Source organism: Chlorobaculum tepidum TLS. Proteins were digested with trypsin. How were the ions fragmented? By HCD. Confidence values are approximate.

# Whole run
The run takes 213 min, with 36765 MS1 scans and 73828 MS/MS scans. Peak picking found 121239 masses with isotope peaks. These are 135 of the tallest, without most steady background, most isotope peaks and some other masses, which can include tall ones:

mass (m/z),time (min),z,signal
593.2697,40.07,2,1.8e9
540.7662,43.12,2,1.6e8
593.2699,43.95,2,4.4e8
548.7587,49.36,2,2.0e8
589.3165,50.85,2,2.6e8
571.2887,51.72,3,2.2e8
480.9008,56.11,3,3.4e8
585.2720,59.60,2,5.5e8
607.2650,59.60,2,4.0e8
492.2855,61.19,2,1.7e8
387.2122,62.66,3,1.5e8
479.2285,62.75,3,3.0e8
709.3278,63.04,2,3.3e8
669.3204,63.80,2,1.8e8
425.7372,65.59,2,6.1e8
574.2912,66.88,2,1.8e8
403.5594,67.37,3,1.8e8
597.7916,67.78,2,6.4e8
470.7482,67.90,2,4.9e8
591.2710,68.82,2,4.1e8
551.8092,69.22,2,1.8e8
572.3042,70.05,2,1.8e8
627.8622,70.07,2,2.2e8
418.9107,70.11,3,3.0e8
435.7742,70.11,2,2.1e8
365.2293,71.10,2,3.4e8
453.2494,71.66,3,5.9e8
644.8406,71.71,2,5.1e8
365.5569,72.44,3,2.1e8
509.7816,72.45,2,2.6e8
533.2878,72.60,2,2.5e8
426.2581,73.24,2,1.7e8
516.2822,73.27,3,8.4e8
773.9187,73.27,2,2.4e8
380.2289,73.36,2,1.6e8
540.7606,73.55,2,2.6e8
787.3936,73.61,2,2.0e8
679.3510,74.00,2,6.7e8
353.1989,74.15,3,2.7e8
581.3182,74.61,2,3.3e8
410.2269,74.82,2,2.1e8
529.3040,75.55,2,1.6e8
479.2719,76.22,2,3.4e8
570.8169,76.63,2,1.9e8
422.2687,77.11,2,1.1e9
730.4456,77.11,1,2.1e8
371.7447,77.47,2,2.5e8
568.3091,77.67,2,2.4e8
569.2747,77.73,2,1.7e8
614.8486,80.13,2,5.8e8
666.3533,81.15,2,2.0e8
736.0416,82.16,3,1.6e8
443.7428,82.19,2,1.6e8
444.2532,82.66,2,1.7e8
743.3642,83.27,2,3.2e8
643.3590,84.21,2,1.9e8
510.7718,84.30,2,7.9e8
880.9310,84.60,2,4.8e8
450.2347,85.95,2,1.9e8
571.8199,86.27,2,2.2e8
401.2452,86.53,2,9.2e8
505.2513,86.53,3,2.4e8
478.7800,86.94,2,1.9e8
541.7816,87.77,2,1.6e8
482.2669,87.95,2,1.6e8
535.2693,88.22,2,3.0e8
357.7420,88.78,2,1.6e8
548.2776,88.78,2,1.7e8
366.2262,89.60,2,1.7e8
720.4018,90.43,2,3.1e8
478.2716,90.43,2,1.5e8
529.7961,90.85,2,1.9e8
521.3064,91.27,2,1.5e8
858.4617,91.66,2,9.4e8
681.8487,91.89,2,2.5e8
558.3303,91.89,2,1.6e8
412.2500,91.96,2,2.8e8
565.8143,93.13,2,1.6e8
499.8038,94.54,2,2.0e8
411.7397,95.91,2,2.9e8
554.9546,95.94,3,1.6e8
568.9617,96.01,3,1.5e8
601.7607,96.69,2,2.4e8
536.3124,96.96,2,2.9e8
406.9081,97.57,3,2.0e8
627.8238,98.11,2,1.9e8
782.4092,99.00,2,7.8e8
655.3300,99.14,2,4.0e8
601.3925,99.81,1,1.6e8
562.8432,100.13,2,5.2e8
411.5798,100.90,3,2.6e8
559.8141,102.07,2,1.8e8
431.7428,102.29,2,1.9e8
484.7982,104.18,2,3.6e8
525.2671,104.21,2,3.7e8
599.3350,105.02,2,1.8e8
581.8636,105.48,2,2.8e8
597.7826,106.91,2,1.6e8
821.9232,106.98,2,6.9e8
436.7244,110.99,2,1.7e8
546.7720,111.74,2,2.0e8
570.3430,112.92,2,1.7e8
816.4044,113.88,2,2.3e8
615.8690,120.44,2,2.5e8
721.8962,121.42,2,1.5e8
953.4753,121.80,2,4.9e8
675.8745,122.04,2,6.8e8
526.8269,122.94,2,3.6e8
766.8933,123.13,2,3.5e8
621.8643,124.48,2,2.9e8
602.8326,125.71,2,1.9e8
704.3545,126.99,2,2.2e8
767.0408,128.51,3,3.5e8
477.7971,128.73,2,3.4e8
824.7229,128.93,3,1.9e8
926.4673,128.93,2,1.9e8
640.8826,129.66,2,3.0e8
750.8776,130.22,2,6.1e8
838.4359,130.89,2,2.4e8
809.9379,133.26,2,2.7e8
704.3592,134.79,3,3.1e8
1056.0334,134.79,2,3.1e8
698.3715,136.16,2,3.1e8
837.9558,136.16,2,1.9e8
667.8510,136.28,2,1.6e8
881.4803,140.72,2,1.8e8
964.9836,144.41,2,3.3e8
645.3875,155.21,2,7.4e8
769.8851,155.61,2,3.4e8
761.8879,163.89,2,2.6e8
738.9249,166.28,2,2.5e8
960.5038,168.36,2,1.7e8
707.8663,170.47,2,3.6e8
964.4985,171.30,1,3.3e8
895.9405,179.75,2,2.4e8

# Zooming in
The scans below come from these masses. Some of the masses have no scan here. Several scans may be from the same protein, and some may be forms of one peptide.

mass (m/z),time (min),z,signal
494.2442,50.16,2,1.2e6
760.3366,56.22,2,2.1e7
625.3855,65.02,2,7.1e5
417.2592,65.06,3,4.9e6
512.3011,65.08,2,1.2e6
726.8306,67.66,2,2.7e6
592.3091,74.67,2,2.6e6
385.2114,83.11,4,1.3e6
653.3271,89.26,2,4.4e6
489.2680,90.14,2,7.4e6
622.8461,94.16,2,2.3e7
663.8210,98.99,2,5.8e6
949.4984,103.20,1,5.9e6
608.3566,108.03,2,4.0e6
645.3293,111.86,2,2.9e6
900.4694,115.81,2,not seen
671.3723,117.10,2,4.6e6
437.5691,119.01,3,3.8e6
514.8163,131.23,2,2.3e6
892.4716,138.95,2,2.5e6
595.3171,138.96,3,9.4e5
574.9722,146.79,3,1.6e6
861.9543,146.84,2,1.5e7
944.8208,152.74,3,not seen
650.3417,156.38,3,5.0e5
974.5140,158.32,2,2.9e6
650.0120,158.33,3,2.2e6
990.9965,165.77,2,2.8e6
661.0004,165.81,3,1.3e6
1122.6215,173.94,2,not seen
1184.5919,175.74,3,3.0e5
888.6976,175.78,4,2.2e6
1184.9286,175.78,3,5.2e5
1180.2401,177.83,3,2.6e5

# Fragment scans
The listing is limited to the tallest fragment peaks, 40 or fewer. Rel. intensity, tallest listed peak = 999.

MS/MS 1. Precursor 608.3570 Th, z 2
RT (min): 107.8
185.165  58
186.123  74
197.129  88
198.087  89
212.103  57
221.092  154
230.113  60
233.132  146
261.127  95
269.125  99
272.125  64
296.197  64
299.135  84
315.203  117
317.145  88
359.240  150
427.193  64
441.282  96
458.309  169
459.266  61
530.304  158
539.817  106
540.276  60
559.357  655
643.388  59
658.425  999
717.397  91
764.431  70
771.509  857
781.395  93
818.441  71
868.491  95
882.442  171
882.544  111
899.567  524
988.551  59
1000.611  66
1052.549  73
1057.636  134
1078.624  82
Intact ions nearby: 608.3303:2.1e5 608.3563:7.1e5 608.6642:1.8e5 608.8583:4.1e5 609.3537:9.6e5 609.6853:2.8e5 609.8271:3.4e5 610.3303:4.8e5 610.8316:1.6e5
Best candidate: ASGTQLVTVALR (confidence 99%)
Protein: Thiazole synthase (thiG, Q8KEJ1)
Marked peaks:
ion	m/z
y3	359.240
y4	458.309
y5	559.357
y6	658.425
y7	771.509
y8	899.567
y9	1000.611
y10	1057.636
b4	317.145
y4-NH3	441.282
y8-NH3	882.544
b3-H2O	198.087
b4-H2O	299.135
b5-H2O	427.193
b6-H2O	540.276
int TQ-H2O	212.103
int TQ	230.113

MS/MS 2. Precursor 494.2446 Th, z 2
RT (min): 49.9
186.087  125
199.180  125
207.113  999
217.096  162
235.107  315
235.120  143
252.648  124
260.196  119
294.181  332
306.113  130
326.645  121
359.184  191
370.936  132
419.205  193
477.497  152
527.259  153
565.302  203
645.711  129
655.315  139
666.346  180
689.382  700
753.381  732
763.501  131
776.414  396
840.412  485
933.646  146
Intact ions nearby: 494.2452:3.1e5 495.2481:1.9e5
Best candidate: FSSTSAM(ox)IK (confidence 99%)
Protein: Thiazole synthase (thiG, Q8KEJ1)
Marked peaks:
ion	m/z
y2	260.196
y5	565.302
y6	666.346
y7	753.381
y8	840.412
b2	235.107
y7-CH4SO	689.382
y8-CH4SO	776.414
b2-H2O	217.096
a2	207.113
int SAM(ox)	306.113

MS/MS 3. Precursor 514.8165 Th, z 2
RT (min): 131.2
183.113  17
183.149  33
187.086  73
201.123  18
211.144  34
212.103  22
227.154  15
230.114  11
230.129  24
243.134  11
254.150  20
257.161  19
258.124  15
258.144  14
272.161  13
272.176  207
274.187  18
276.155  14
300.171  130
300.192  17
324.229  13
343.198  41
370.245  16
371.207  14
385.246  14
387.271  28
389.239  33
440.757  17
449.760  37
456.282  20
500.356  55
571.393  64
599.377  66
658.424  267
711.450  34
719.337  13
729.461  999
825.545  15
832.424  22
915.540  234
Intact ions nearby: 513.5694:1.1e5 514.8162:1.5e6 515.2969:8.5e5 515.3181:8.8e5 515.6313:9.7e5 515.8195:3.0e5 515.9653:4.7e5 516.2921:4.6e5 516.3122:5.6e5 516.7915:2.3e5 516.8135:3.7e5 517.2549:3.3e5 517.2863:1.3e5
Best candidate: IWASALIVR (confidence 99%)
Protein: Carbamoyl phosphate synthase small chain (carA, Q8KGA2)
Marked peaks:
ion	m/z
y2	274.187
y3	387.271
y4	500.356
y5	571.393
y6	658.424
y7	729.461
y8	915.540
b2	300.171
b3	371.207
y2-NH3	257.161
y3-NH3	370.245
y7-H2O	711.450
y8-NH3++	449.760
a2	272.176
int ASA-H2O	212.103
int ASA	230.114
int WA-CO	230.129
int SAL-H2O	254.150
int WA	258.124
int SAL	272.161
int ASAL	343.198
int SALI	385.246
Further peaks fit a co-eluting peptide: ISNM(ox)KELLPILEK (3+, m/z 515.30): b2 201.123, y2 276.155, y3 389.239, y5 599.377, b6 719.337, y7 825.545, b7 832.424

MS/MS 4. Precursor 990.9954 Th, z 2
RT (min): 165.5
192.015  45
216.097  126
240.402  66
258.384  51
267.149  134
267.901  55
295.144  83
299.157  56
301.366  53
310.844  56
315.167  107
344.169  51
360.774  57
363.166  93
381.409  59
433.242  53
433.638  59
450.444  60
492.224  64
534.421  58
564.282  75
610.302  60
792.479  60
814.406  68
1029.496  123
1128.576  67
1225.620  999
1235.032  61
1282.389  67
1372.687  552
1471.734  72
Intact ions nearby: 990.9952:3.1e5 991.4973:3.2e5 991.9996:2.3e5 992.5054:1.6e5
Best candidate: FFTNVFPVSQYELAYR (confidence 90%)
Protein: Chlorobiumquinone synthase BchC related protein (CT1197, Q8KD57)
Marked peaks:
ion	m/z
y6	814.406
y8	1029.496
y9	1128.576
y10	1225.620
y11	1372.687
b2	295.144
b4-H2O	492.224
a2	267.149
int TN	216.097
int TNV	315.167
int FTN	363.166

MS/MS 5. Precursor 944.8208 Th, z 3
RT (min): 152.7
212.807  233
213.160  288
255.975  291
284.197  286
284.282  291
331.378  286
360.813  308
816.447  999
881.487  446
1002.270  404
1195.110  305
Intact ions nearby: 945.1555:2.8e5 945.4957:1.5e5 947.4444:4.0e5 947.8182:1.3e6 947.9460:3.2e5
Best candidate: VLAYPVMPGSETIGQVM(ox)QVGPEVTSVK (confidence 40%); else VLAYPVM(ox)PGSETIGQVMQVGPEVTSVK (confidence 20%)
These differ only in where the modification sits.
Protein: Chlorobiumquinone synthase BchC related protein (CT1197, Q8KD57), if the peptide is right
Marked peaks (top candidate):
ion	m/z
y8	816.447
b2	213.160
b3	284.197

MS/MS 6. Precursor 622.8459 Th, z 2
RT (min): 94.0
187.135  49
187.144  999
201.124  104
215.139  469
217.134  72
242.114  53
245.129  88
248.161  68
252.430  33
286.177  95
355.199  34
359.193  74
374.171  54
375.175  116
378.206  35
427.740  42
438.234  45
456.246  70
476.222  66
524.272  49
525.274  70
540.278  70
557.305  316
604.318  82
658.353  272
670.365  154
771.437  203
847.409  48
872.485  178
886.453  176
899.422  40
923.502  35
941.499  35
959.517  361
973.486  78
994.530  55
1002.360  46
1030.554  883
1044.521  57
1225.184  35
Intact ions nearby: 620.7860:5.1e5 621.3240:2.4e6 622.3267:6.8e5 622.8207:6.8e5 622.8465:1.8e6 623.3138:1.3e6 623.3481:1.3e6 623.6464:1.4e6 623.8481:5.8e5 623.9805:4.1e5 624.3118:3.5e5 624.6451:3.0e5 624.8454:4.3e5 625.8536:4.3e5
Best candidate: TIASTITPGLDR (confidence 99%)
Protein: Chlorobiumquinone synthase BchC related protein (CT1197, Q8KD57)
Marked peaks:
ion	m/z
y5	557.305
y6	658.353
y7	771.437
y8	872.485
y9	959.517
y10	1030.554
b2	215.139
b3	286.177
y5-NH3	540.278
y8-H2O++	427.740
y9-H2O	941.499
b4-H2O	355.199
b5-H2O	456.246
a2	187.144

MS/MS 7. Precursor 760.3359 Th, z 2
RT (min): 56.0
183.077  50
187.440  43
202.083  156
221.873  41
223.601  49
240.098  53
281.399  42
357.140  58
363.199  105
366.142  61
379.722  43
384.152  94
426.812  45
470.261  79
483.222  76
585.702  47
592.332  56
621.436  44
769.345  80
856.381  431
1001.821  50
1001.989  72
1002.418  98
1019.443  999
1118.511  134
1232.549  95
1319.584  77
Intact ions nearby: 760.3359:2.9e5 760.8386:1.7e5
Best candidate: EASNVYSNYESTR (confidence 99%)
Protein: Carbamoyl phosphate synthase small chain (carA, Q8KGA2)
Marked peaks:
ion	m/z
y3	363.199
y6	769.345
y7	856.381
y8	1019.443
y9	1118.511
y10	1232.549
y11	1319.584
y8-NH3	1002.418
b2-H2O	183.077
b4-H2O	384.152
b5-H2O	483.222
int SN	202.083

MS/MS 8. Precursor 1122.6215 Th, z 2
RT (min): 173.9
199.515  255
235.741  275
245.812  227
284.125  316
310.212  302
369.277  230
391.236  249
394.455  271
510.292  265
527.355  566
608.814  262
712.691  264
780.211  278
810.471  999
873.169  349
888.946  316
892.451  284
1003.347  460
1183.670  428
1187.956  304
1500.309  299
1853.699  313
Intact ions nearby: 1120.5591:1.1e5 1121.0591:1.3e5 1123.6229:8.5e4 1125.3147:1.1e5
Best candidate: ILAAEGFIVM(ox)PYIPADPVLAK (confidence 60%)
Protein: Thiazole synthase (thiG, Q8KEJ1), if the peptide is right
Marked peaks:
ion	m/z
y5	527.355
y8	810.471
y11	1183.670
int PAD	284.125
int PVL	310.212

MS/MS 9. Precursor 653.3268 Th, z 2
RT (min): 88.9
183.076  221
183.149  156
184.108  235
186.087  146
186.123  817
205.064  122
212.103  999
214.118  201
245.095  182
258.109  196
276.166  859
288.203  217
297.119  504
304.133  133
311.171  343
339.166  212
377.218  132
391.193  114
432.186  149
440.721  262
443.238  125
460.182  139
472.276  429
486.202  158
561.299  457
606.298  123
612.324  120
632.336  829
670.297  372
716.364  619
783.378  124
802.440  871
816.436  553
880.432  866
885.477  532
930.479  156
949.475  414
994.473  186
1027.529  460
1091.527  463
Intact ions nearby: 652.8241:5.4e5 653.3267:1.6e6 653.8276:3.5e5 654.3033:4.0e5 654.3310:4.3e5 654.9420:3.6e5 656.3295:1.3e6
Best candidate: EAGVM(ox)GLAGIDTR (confidence 99%)
Protein: Carbamoyl phosphate synthase small chain (carA, Q8KGA2)
Marked peaks:
ion	m/z
y2	276.166
y3	391.193
y5	561.299
y6	632.336
y8	802.440
y9	949.475
b3	258.109
y9-CH4SO	885.477
b2-H2O	183.076
b4-H2O	339.166
b5-H2O	486.202
int GVM(ox)	304.133
Further peaks fit a co-eluting peptide: NVPNPIYM(ox)QGR (2+, m/z 652.82): b2 214.118, b3 311.171, y5 670.297, y6 783.378, y7 880.432, y8 994.473, y9 1091.527

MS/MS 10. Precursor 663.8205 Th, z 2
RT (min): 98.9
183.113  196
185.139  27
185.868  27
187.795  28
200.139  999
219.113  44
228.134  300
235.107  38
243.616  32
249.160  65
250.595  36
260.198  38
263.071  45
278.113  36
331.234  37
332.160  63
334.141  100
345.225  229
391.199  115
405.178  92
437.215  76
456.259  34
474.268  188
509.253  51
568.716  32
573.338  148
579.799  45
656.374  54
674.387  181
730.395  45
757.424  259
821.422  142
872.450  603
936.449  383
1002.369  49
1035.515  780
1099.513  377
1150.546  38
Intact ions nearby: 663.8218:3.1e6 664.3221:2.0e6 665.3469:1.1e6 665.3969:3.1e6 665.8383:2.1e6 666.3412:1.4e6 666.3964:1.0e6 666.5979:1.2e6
Best candidate: NLYDM(ox)TVEGIR (confidence 99%)
Protein: Carbamoyl phosphate synthase small chain (carA, Q8KGA2)
Marked peaks:
ion	m/z
y3	345.225
y4	474.268
y5	573.338
y6	674.387
y7	821.422
y8	936.449
y9	1099.513
b2	228.134
b3	391.199
y4-H2O	456.259
y6-H2O	656.374
y7-CH4SO	757.424
y8-CH4SO	872.450
y9-CH4SO	1035.515
a2	200.139
int DM(ox)	263.071

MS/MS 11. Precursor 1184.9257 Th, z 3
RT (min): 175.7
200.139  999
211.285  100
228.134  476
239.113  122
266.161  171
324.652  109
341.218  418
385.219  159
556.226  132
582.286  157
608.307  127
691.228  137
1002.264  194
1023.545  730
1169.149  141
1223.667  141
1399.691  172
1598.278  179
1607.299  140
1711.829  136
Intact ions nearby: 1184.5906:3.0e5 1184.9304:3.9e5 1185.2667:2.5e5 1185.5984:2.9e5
Best candidate: NLLSNTIEITSQNHGFAVEMESLPGELELTHK selected as M+1 (confidence 35%); else NLLSN(deam)TIEITSQNHGFAVEMESLPGELELTHK (confidence 10%); else NLLSNTIEITSQN(deam)HGFAVEMESLPGELELTHK (confidence 10%)
A deamidated peptide is hard to tell from a heavier isotope of the unmodified one.
Protein: Carbamoyl phosphate synthase small chain (carA, Q8KGA2), if the peptide is right
Marked peaks (top candidate):
ion	m/z
y3	385.219
y9	1023.545
y11	1223.667
b2	228.134
b3	341.218
y2-H2O	266.161
a2	200.139
int TH	239.113

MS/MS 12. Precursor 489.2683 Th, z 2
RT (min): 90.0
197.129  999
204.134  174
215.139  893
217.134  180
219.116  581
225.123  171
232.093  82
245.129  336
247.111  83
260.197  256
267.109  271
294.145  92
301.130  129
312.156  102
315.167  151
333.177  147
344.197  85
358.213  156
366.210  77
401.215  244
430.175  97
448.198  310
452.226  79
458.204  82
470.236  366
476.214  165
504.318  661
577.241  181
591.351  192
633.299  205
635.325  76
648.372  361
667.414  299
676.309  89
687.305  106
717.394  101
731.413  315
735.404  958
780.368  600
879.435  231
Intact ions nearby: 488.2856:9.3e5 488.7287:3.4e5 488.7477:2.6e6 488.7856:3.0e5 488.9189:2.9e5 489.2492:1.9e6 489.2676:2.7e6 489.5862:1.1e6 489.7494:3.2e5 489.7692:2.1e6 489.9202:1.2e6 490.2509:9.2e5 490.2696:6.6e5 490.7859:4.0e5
Best candidate: ELSGSPFIK (confidence 99%)
Protein: Thiazole synthase (thiG, Q8KEJ1)
Marked peaks:
ion	m/z
y2	260.197
y4	504.318
y5	591.351
y6	648.372
y7	735.404
y7-H2O	717.394
b2-H2O	225.123
b3-H2O	312.156
a2	215.139
int SGS	232.093
int PFI	358.213

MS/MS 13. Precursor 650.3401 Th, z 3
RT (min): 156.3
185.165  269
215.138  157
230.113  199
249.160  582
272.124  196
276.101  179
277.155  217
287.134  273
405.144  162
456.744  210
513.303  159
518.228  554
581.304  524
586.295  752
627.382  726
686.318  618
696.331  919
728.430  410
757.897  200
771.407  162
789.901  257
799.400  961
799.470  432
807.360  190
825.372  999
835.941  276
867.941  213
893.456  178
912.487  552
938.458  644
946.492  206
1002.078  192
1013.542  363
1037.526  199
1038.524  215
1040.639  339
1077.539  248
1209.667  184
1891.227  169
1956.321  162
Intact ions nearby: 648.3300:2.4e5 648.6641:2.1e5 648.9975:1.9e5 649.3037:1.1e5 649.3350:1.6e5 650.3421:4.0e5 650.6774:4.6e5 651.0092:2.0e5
Best candidate: M(ox)QEIPAILVLEN(deam)GSVYR (confidence 99%)
Protein: Carbamoyl phosphate synthase small chain (carA, Q8KGA2)
Marked peaks:
ion	m/z
y5	581.304
y6	696.331
y7	825.372
y8	938.458
y9	1037.526
b2	276.101
b3	405.144
b4	518.228
b6	686.318
b7	799.400
b8	912.487
y7-H2O	807.360
a7	771.407
y9 isotope	1038.524

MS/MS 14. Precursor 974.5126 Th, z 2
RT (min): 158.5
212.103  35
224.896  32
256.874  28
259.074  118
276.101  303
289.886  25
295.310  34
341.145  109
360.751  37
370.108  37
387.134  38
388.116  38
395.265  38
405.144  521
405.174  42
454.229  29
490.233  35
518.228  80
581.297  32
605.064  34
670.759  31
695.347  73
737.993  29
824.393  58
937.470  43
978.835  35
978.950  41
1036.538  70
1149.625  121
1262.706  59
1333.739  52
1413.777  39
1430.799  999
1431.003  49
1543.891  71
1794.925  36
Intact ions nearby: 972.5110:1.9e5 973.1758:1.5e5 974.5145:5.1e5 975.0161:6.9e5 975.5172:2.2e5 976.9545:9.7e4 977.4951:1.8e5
Against scan 13, the neutral mass is about 0.99 Da lighter. Recurring here: that scan's b2, b3, b4 and y5. Moved by the same mass: that scan's y6 to 695.347, y7 to 824.393, y8 to 937.470, y9 to 1036.538.
Best candidate: M(ox)QEIPAILVLENGSVYR (confidence 99%)
Protein: Carbamoyl phosphate synthase small chain (carA, Q8KGA2)
Marked peaks:
ion	m/z
y5	581.297
y6	695.347
y7	824.393
y8	937.470
y9	1036.538
y10	1149.625
y11	1262.706
y12	1333.739
y13	1430.799
y14	1543.891
b2	276.101
b3	405.144
b4	518.228
y13-NH3	1413.777
b2-CH4SO	212.103
b2-NH3	259.074
b3-CH4SO	341.145
b3-H2O	387.134
b3-NH3	388.116
b4-CH4SO	454.229
a4	490.233
int IPAI	395.265

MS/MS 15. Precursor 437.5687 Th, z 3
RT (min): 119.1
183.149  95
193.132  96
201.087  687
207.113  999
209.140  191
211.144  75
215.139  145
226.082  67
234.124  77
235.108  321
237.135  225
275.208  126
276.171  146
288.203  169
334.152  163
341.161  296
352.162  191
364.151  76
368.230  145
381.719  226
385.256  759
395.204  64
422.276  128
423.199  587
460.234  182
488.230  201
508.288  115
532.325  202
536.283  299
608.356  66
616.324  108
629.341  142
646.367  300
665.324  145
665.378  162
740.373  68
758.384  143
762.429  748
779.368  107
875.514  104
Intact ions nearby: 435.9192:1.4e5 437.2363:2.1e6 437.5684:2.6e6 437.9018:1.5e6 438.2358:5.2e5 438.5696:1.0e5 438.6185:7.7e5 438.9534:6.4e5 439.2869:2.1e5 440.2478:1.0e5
Best candidate: HVDALENFPLR (confidence 99%)
Protein: Chlorobiumquinone synthase BchC related protein (CT1197, Q8KD57)
Marked peaks:
ion	m/z
y2	288.203
y3	385.256
y3++	193.132
y4	532.325
y5	646.367
b2	237.135
b3	352.162
b4	423.199
b5	536.283
b6	665.324
b7	779.368
y3-NH3	368.230
y5-NH3	629.341
y6-NH3	758.384
b3-H2O	334.152
a2	209.140
a4	395.204
a5	508.288
int PL-CO	183.149
int PL	211.144
Further peaks fit a co-eluting peptide: AYAELPGWFKK (3+, m/z 437.24): b2 235.108, y2 275.208, y3 422.276, y4 608.356, y5 665.378, y6 762.429, y7 875.514

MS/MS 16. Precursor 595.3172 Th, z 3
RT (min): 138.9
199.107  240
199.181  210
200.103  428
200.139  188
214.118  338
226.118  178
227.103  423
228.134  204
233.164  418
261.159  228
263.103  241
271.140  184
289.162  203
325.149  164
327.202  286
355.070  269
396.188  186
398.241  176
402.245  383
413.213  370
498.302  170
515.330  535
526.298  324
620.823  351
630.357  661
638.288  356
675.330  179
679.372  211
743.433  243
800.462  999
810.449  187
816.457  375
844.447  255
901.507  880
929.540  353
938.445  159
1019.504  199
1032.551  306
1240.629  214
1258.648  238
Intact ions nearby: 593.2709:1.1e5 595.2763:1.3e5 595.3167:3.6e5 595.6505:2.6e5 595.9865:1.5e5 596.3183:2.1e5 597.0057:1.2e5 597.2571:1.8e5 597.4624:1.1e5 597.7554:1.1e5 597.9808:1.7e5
Best candidate: AQAAAIPEMTGLDLVQR (confidence 99%)
Protein: Carbamoyl phosphate synthase small chain (carA, Q8KGA2)
Marked peaks:
ion	m/z
y3	402.245
y4	515.330
y5	630.357
y7	800.462
y8	901.507
y9	1032.551
y11	1258.648
b2	200.103
b3	271.140
b5	413.213
b6	526.298
y4-NH3	498.302
y11-H2O	1240.629
y11-H2O++	620.823
b4-NH3	325.149
b5-NH3	396.188
int PE-CO	199.107
int VQ-CO	200.139
int AAA	214.118
int PE	227.103
int VQ	228.134
int AAAI	327.202

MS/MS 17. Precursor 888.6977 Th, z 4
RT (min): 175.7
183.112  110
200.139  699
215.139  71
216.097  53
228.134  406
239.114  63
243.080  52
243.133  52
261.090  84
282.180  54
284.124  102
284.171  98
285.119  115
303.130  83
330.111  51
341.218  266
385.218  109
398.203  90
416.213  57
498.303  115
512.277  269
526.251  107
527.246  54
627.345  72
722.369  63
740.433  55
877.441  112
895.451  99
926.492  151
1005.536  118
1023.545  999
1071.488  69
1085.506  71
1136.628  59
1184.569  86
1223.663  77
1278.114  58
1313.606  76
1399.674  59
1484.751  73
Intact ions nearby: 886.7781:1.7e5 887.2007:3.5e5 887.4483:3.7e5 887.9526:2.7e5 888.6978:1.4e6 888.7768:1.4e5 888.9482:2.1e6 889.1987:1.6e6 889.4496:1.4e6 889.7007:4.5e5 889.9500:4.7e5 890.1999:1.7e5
Best candidate: NLLSNTIEITSQNHGFAVEMESLPGELELTHK (confidence 90%)
Protein: Carbamoyl phosphate synthase small chain (carA, Q8KGA2)
Marked peaks:
ion	m/z
y2	284.171
y3	385.218
y4	498.303
y5	627.345
y6	740.433
y8	926.492
y9	1023.545
y9++	512.277
y10	1136.628
y11	1223.663
b2	228.134
b3	341.218
y9-H2O	1005.536
a2	200.139
int TI	215.139
int NT	216.097
int TH	239.114
int EM-H2O	243.080
int IE	243.133
int EM	261.090
int PGE	284.124
int SNT-H2O	285.119
int SNT	303.130
int LSNT	416.213
int PGELE	526.251

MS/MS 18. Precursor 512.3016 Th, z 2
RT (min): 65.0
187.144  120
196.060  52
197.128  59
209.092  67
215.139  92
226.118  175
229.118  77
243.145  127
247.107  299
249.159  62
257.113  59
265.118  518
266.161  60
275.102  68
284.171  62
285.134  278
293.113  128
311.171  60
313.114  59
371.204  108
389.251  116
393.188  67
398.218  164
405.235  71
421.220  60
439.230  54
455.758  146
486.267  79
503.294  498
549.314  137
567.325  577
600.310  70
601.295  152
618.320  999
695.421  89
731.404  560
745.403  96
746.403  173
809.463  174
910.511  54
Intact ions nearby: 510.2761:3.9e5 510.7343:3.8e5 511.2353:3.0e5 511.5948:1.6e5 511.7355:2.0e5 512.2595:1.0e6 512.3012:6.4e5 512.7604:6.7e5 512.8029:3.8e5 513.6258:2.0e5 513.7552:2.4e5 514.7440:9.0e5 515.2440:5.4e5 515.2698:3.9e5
Best candidate: LTNKPVSHK (confidence 99%)
Protein: Chlorobiumquinone synthase BchC related protein (CT1197, Q8KD57)
Marked peaks:
ion	m/z
y2	284.171
y3	371.204
y5	567.325
y6	695.421
y7	809.463
y7++	405.235
y8	910.511
y8++	455.758
b2	215.139
y2-H2O	266.161
y5-H2O	549.314
b2-H2O	197.128
b3-H2O	311.171
a2	187.144
parent-H2O++	503.294
int PVSH	421.220

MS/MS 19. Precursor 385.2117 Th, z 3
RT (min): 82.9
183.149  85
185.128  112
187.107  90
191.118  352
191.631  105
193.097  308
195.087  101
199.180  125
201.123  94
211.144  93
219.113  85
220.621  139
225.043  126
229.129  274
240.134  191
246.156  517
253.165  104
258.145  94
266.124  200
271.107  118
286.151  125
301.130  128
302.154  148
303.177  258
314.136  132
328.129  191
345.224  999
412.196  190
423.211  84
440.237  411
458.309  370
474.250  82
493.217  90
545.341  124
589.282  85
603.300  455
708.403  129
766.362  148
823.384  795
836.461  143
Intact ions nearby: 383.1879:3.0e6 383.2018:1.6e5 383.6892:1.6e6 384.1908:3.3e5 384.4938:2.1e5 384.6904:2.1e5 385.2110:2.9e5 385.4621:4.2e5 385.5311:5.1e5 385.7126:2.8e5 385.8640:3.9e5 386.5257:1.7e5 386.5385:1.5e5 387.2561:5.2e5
Best candidate: unknown
A peptide near this m/z would explain some peaks: LGSIGHHQSYIVAR (4+, m/z 385.21): y2 246.156, b3 258.145, y3 345.224, y4 458.309, y6 708.403, y7 836.461

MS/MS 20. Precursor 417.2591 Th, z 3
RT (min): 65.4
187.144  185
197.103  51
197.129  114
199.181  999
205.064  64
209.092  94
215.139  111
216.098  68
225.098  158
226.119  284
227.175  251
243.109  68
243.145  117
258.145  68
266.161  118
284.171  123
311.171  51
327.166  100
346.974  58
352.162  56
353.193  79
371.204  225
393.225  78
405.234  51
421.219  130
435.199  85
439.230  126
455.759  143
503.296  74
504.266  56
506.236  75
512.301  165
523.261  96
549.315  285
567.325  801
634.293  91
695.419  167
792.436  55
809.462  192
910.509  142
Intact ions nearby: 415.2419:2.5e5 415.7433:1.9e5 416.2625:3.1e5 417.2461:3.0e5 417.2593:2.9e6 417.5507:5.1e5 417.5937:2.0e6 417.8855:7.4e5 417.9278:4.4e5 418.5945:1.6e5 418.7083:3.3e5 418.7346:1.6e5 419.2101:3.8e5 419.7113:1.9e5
Relative to scan 18, this peptide measures about 226.17 Da heavier. The two peak together, so the shorter may have broken off the longer in the ion source. Shared peaks include scan 18's y2, y3, y5, y6, y7, y7++, y8 and y8++.
Best candidate: LLLTNKPVSHK (confidence 99%)
Protein: Chlorobiumquinone synthase BchC related protein (CT1197, Q8KD57)
Marked peaks:
ion	m/z
y2	284.171
y3	371.204
y5	567.325
y6	695.419
y7	809.462
y7++	405.234
y8	910.509
y8++	455.759
y9++	512.301
b2	227.175
y2-H2O	266.161
y3-H2O	353.193
y5-H2O	549.315
y7-NH3	792.436
y9-H2O++	503.296
a2	199.181
int LT-CO	187.144
int SH-CO	197.103
int PV	197.129
int LT	215.139
int TN	216.098
int SH	225.098
int NK	243.145
int PVSH	421.219

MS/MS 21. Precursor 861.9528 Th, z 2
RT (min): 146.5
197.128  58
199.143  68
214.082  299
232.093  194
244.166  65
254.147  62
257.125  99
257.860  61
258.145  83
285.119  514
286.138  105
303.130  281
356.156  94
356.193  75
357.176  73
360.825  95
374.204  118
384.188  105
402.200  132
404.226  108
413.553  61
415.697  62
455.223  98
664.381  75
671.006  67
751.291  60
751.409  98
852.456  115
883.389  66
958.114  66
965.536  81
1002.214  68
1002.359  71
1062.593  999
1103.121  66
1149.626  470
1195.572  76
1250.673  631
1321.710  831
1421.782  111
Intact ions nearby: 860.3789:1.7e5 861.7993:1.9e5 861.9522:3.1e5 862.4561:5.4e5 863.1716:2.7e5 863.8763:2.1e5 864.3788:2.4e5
Best candidate: SGSAVATSPLTSFLGATR (confidence 99%)
Protein: Thiazole synthase (thiG, Q8KEJ1)
Marked peaks:
ion	m/z
y4	404.226
y6	664.381
y7	751.409
y8	852.456
y9	965.536
y10	1062.593
y11	1149.626
y12	1250.673
y13	1321.710
b3	232.093
b4	303.130
b5	402.200
b3-H2O	214.082
b4-H2O	285.119
b5-H2O	384.188
b6-H2O	455.223
a5	374.204
int SAV	258.145
int TSP	286.138
int ATSP	357.176

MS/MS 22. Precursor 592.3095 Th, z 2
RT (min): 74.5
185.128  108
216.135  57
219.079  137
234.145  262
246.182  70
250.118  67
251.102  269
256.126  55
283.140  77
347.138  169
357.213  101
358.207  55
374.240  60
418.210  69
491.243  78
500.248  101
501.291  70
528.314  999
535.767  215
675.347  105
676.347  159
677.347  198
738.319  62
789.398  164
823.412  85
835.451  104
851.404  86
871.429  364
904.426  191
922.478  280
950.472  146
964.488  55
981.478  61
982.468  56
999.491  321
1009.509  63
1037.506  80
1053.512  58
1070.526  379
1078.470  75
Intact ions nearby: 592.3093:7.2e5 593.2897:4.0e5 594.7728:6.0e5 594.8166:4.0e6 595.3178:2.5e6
Best candidate: unassigned

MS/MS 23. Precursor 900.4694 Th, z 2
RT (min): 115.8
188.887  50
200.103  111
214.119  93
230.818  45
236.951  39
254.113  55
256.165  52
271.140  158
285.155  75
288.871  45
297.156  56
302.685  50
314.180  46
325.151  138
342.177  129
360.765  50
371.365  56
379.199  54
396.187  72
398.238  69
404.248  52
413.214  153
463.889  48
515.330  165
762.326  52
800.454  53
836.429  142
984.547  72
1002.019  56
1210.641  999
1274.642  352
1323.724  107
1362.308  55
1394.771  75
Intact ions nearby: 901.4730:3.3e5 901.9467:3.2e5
Against scan 16, the neutral mass is about 15.99 Da heavier. Recurring here: scan 16's b2, b3, b5, y4 and y7. Moved by the same mass: that scan's y11 to 1274.642.
Best candidate: AQAAAIPEM(ox)TGLDLVQR (confidence 90%)
Protein: Carbamoyl phosphate synthase small chain (carA, Q8KGA2)
Marked peaks:
ion	m/z
y4	515.330
y7	800.454
y11	1274.642
b2	200.103
b3	271.140
b4	342.177
b5	413.214
y9-CH4SO	984.547
y11-CH4SO	1210.641
y12-CH4SO	1323.724
y13-CH4SO	1394.771
b3-NH3	254.113
b4-NH3	325.151
b5-NH3	396.187
a4	314.180
int AAA	214.119
int AAI	256.165

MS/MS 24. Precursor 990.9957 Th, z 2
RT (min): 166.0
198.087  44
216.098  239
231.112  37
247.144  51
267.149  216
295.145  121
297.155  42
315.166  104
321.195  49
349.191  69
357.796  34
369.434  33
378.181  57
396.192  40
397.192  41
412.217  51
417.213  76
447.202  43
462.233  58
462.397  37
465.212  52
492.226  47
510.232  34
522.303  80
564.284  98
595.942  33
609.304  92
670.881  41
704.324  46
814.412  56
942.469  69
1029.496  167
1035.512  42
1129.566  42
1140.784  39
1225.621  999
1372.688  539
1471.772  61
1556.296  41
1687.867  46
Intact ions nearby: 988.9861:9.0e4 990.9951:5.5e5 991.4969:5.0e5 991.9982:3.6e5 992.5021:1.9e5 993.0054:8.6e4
The same precursor as scan 4. Recurring here: scan 4's b2, y6, y8, y10 and y11.
Best candidate: FFTNVFPVSQYELAYR (confidence 99%)
Protein: Chlorobiumquinone synthase BchC related protein (CT1197, Q8KD57)
Marked peaks:
ion	m/z
y4	522.303
y6	814.412
y7	942.469
y8	1029.496
y10	1225.621
y11	1372.688
y12	1471.772
b2	295.145
b3	396.192
b4	510.232
b5	609.304
b3-H2O	378.181
b4-H2O	492.226
a2	267.149
int TN-H2O	198.087
int TN	216.098
int VF	247.144
int TNV-H2O	297.155
int TNV	315.166
int PVSQ	412.217
int FTNV	462.233
int PVSQYE	704.324

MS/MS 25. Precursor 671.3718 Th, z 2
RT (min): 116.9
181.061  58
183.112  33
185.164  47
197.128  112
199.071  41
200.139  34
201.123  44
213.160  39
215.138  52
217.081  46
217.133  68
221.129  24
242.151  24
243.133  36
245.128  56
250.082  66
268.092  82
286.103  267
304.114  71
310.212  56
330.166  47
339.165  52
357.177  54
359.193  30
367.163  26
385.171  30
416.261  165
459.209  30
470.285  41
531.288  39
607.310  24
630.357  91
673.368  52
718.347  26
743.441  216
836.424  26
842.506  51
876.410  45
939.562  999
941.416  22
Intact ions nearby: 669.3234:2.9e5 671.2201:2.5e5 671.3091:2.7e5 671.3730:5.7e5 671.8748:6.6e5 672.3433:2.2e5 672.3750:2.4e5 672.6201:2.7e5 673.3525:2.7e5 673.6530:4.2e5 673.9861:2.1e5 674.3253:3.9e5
Best candidate: ESSVPVIVDAGLR (confidence 99%)
Protein: Thiazole synthase (thiG, Q8KEJ1)
Marked peaks:
ion	m/z
y4	416.261
y5	531.288
y6	630.357
y7	743.441
y8	842.506
y9	939.562
y9++	470.285
b2	217.081
b3	304.114
b2-H2O	199.071
b3-H2O	286.103
b4-H2O	385.171
int VI-CO	185.164
int VP	197.128
int VI	213.160
int AGL	242.151
int PVI	310.212
int DAGL	357.177

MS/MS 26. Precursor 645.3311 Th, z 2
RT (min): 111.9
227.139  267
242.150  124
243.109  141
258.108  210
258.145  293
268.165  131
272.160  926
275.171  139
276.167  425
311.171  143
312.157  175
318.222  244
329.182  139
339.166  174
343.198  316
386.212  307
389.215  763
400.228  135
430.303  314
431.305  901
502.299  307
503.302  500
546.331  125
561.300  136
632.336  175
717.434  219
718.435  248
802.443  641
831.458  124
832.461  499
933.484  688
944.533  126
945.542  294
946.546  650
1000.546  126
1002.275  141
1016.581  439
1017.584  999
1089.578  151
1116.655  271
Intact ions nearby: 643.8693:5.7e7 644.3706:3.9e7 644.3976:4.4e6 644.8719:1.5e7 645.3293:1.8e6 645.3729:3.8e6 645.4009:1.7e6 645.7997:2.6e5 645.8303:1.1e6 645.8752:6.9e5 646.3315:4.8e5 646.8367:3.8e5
Relative to scan 9, this peptide measures about 15.99 Da lighter. Shared peaks include that scan's b3, y2, y5, y6 and y8. Moved by the same mass: scan 9's y9 to 933.484.
Best candidate: EAGVMGLAGIDTR (confidence 99%)
Protein: Carbamoyl phosphate synthase small chain (carA, Q8KGA2)
Marked peaks:
ion	m/z
y2	276.167
y5	561.300
y6	632.336
y8	802.443
y9	933.484
y11	1089.578
b3	258.108
b4-H2O	339.166

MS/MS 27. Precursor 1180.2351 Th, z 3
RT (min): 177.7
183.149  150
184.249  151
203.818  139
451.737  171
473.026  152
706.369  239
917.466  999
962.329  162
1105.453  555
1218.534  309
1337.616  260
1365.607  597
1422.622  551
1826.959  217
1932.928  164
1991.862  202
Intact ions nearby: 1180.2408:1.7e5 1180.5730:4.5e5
Best candidate: FNREQAEDDLFGPLSEIEGLTLM(ox)PNTSGAATAK (confidence 60%)
Protein: Thiazole synthase (thiG, Q8KEJ1), if the peptide is right
Marked peaks:
ion	m/z
y8	706.369
y10	917.466
b9	1105.453
b10	1218.534
b11	1365.607
b12	1422.622
a11	1337.616

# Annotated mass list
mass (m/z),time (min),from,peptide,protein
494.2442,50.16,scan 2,FSSTSAM(ox)IK,thiG
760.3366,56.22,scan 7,EASNVYSNYESTR,carA
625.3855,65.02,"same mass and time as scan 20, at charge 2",LLLTNKPVSHK,Chlorobiumquinone synthase BchC related protein (Q8KD57)
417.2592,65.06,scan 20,LLLTNKPVSHK,Chlorobiumquinone synthase BchC related protein (Q8KD57)
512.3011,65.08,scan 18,LTNKPVSHK,Chlorobiumquinone synthase BchC related protein (Q8KD57)
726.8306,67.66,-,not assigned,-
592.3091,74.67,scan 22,not assigned,-
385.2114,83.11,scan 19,not assigned,-
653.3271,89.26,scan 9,EAGVM(ox)GLAGIDTR,carA
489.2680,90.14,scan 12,ELSGSPFIK,thiG
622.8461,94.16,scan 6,TIASTITPGLDR,Chlorobiumquinone synthase BchC related protein (Q8KD57)
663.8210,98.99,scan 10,NLYDM(ox)TVEGIR,carA
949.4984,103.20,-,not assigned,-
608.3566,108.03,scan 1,ASGTQLVTVALR,thiG
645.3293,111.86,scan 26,EAGVMGLAGIDTR,carA
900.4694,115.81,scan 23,AQAAAIPEM(ox)TGLDLVQR,carA
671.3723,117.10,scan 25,ESSVPVIVDAGLR,thiG
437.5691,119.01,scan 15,HVDALENFPLR,Chlorobiumquinone synthase BchC related protein (Q8KD57)
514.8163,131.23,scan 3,IWASALIVR,carA
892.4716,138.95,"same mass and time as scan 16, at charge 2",AQAAAIPEMTGLDLVQR,carA
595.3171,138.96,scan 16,AQAAAIPEMTGLDLVQR,carA
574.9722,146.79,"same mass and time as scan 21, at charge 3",SGSAVATSPLTSFLGATR,thiG
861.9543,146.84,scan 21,SGSAVATSPLTSFLGATR,thiG
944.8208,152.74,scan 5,VLAYPVMPGSETIGQVM(ox)QVGPEVTSVK (only a guess),"Chlorobiumquinone synthase BchC related protein (Q8KD57), if the peptide is right"
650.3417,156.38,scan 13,M(ox)QEIPAILVLEN(deam)GSVYR,carA
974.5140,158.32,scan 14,M(ox)QEIPAILVLENGSVYR,carA
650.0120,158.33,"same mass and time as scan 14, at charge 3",M(ox)QEIPAILVLENGSVYR,carA
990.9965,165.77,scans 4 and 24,FFTNVFPVSQYELAYR,Chlorobiumquinone synthase BchC related protein (Q8KD57)
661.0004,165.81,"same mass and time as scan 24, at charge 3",FFTNVFPVSQYELAYR,Chlorobiumquinone synthase BchC related protein (Q8KD57)
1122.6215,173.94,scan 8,ILAAEGFIVM(ox)PYIPADPVLAK (uncertain),"thiG, if the peptide is right"
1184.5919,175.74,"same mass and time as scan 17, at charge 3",NLLSNTIEITSQNHGFAVEMESLPGELELTHK,carA
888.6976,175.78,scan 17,NLLSNTIEITSQNHGFAVEMESLPGELELTHK,carA
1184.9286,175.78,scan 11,NLLSNTIEITSQNHGFAVEMESLPGELELTHK selected as M+1 (only a guess),"carA, if the peptide is right"
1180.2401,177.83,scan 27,FNREQAEDDLFGPLSEIEGLTLM(ox)PNTSGAATAK (uncertain),"thiG, if the peptide is right"

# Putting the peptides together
- Scans 1, 2, 12, 21 and 25: 5 peptides of Thiazole synthase (thiG, Q8KEJ1). These scans cover residues 22-30, 34-45, 90-98, 176-188 and 242-259 of its 259 residues. Scans 8 and 27 may belong here too.
- Scans 3, 7, 9, 10, 13, 14, 16, 17, 23 and 26: 7 peptides of Carbamoyl phosphate synthase small chain (carA, Q8KGA2). These scans cover residues 1-17, 76-97, 105-117, 145-161 and 286-328 of its 366 residues. Scan 11 may belong here too.
- Scans 4, 6, 15, 18, 20 and 24: 5 peptides of Chlorobiumquinone synthase BchC related protein (CT1197, Q8KD57). These scans cover residues 35-57, 176-186 and 287-302 of its 318 residues. Scan 5 may belong here too.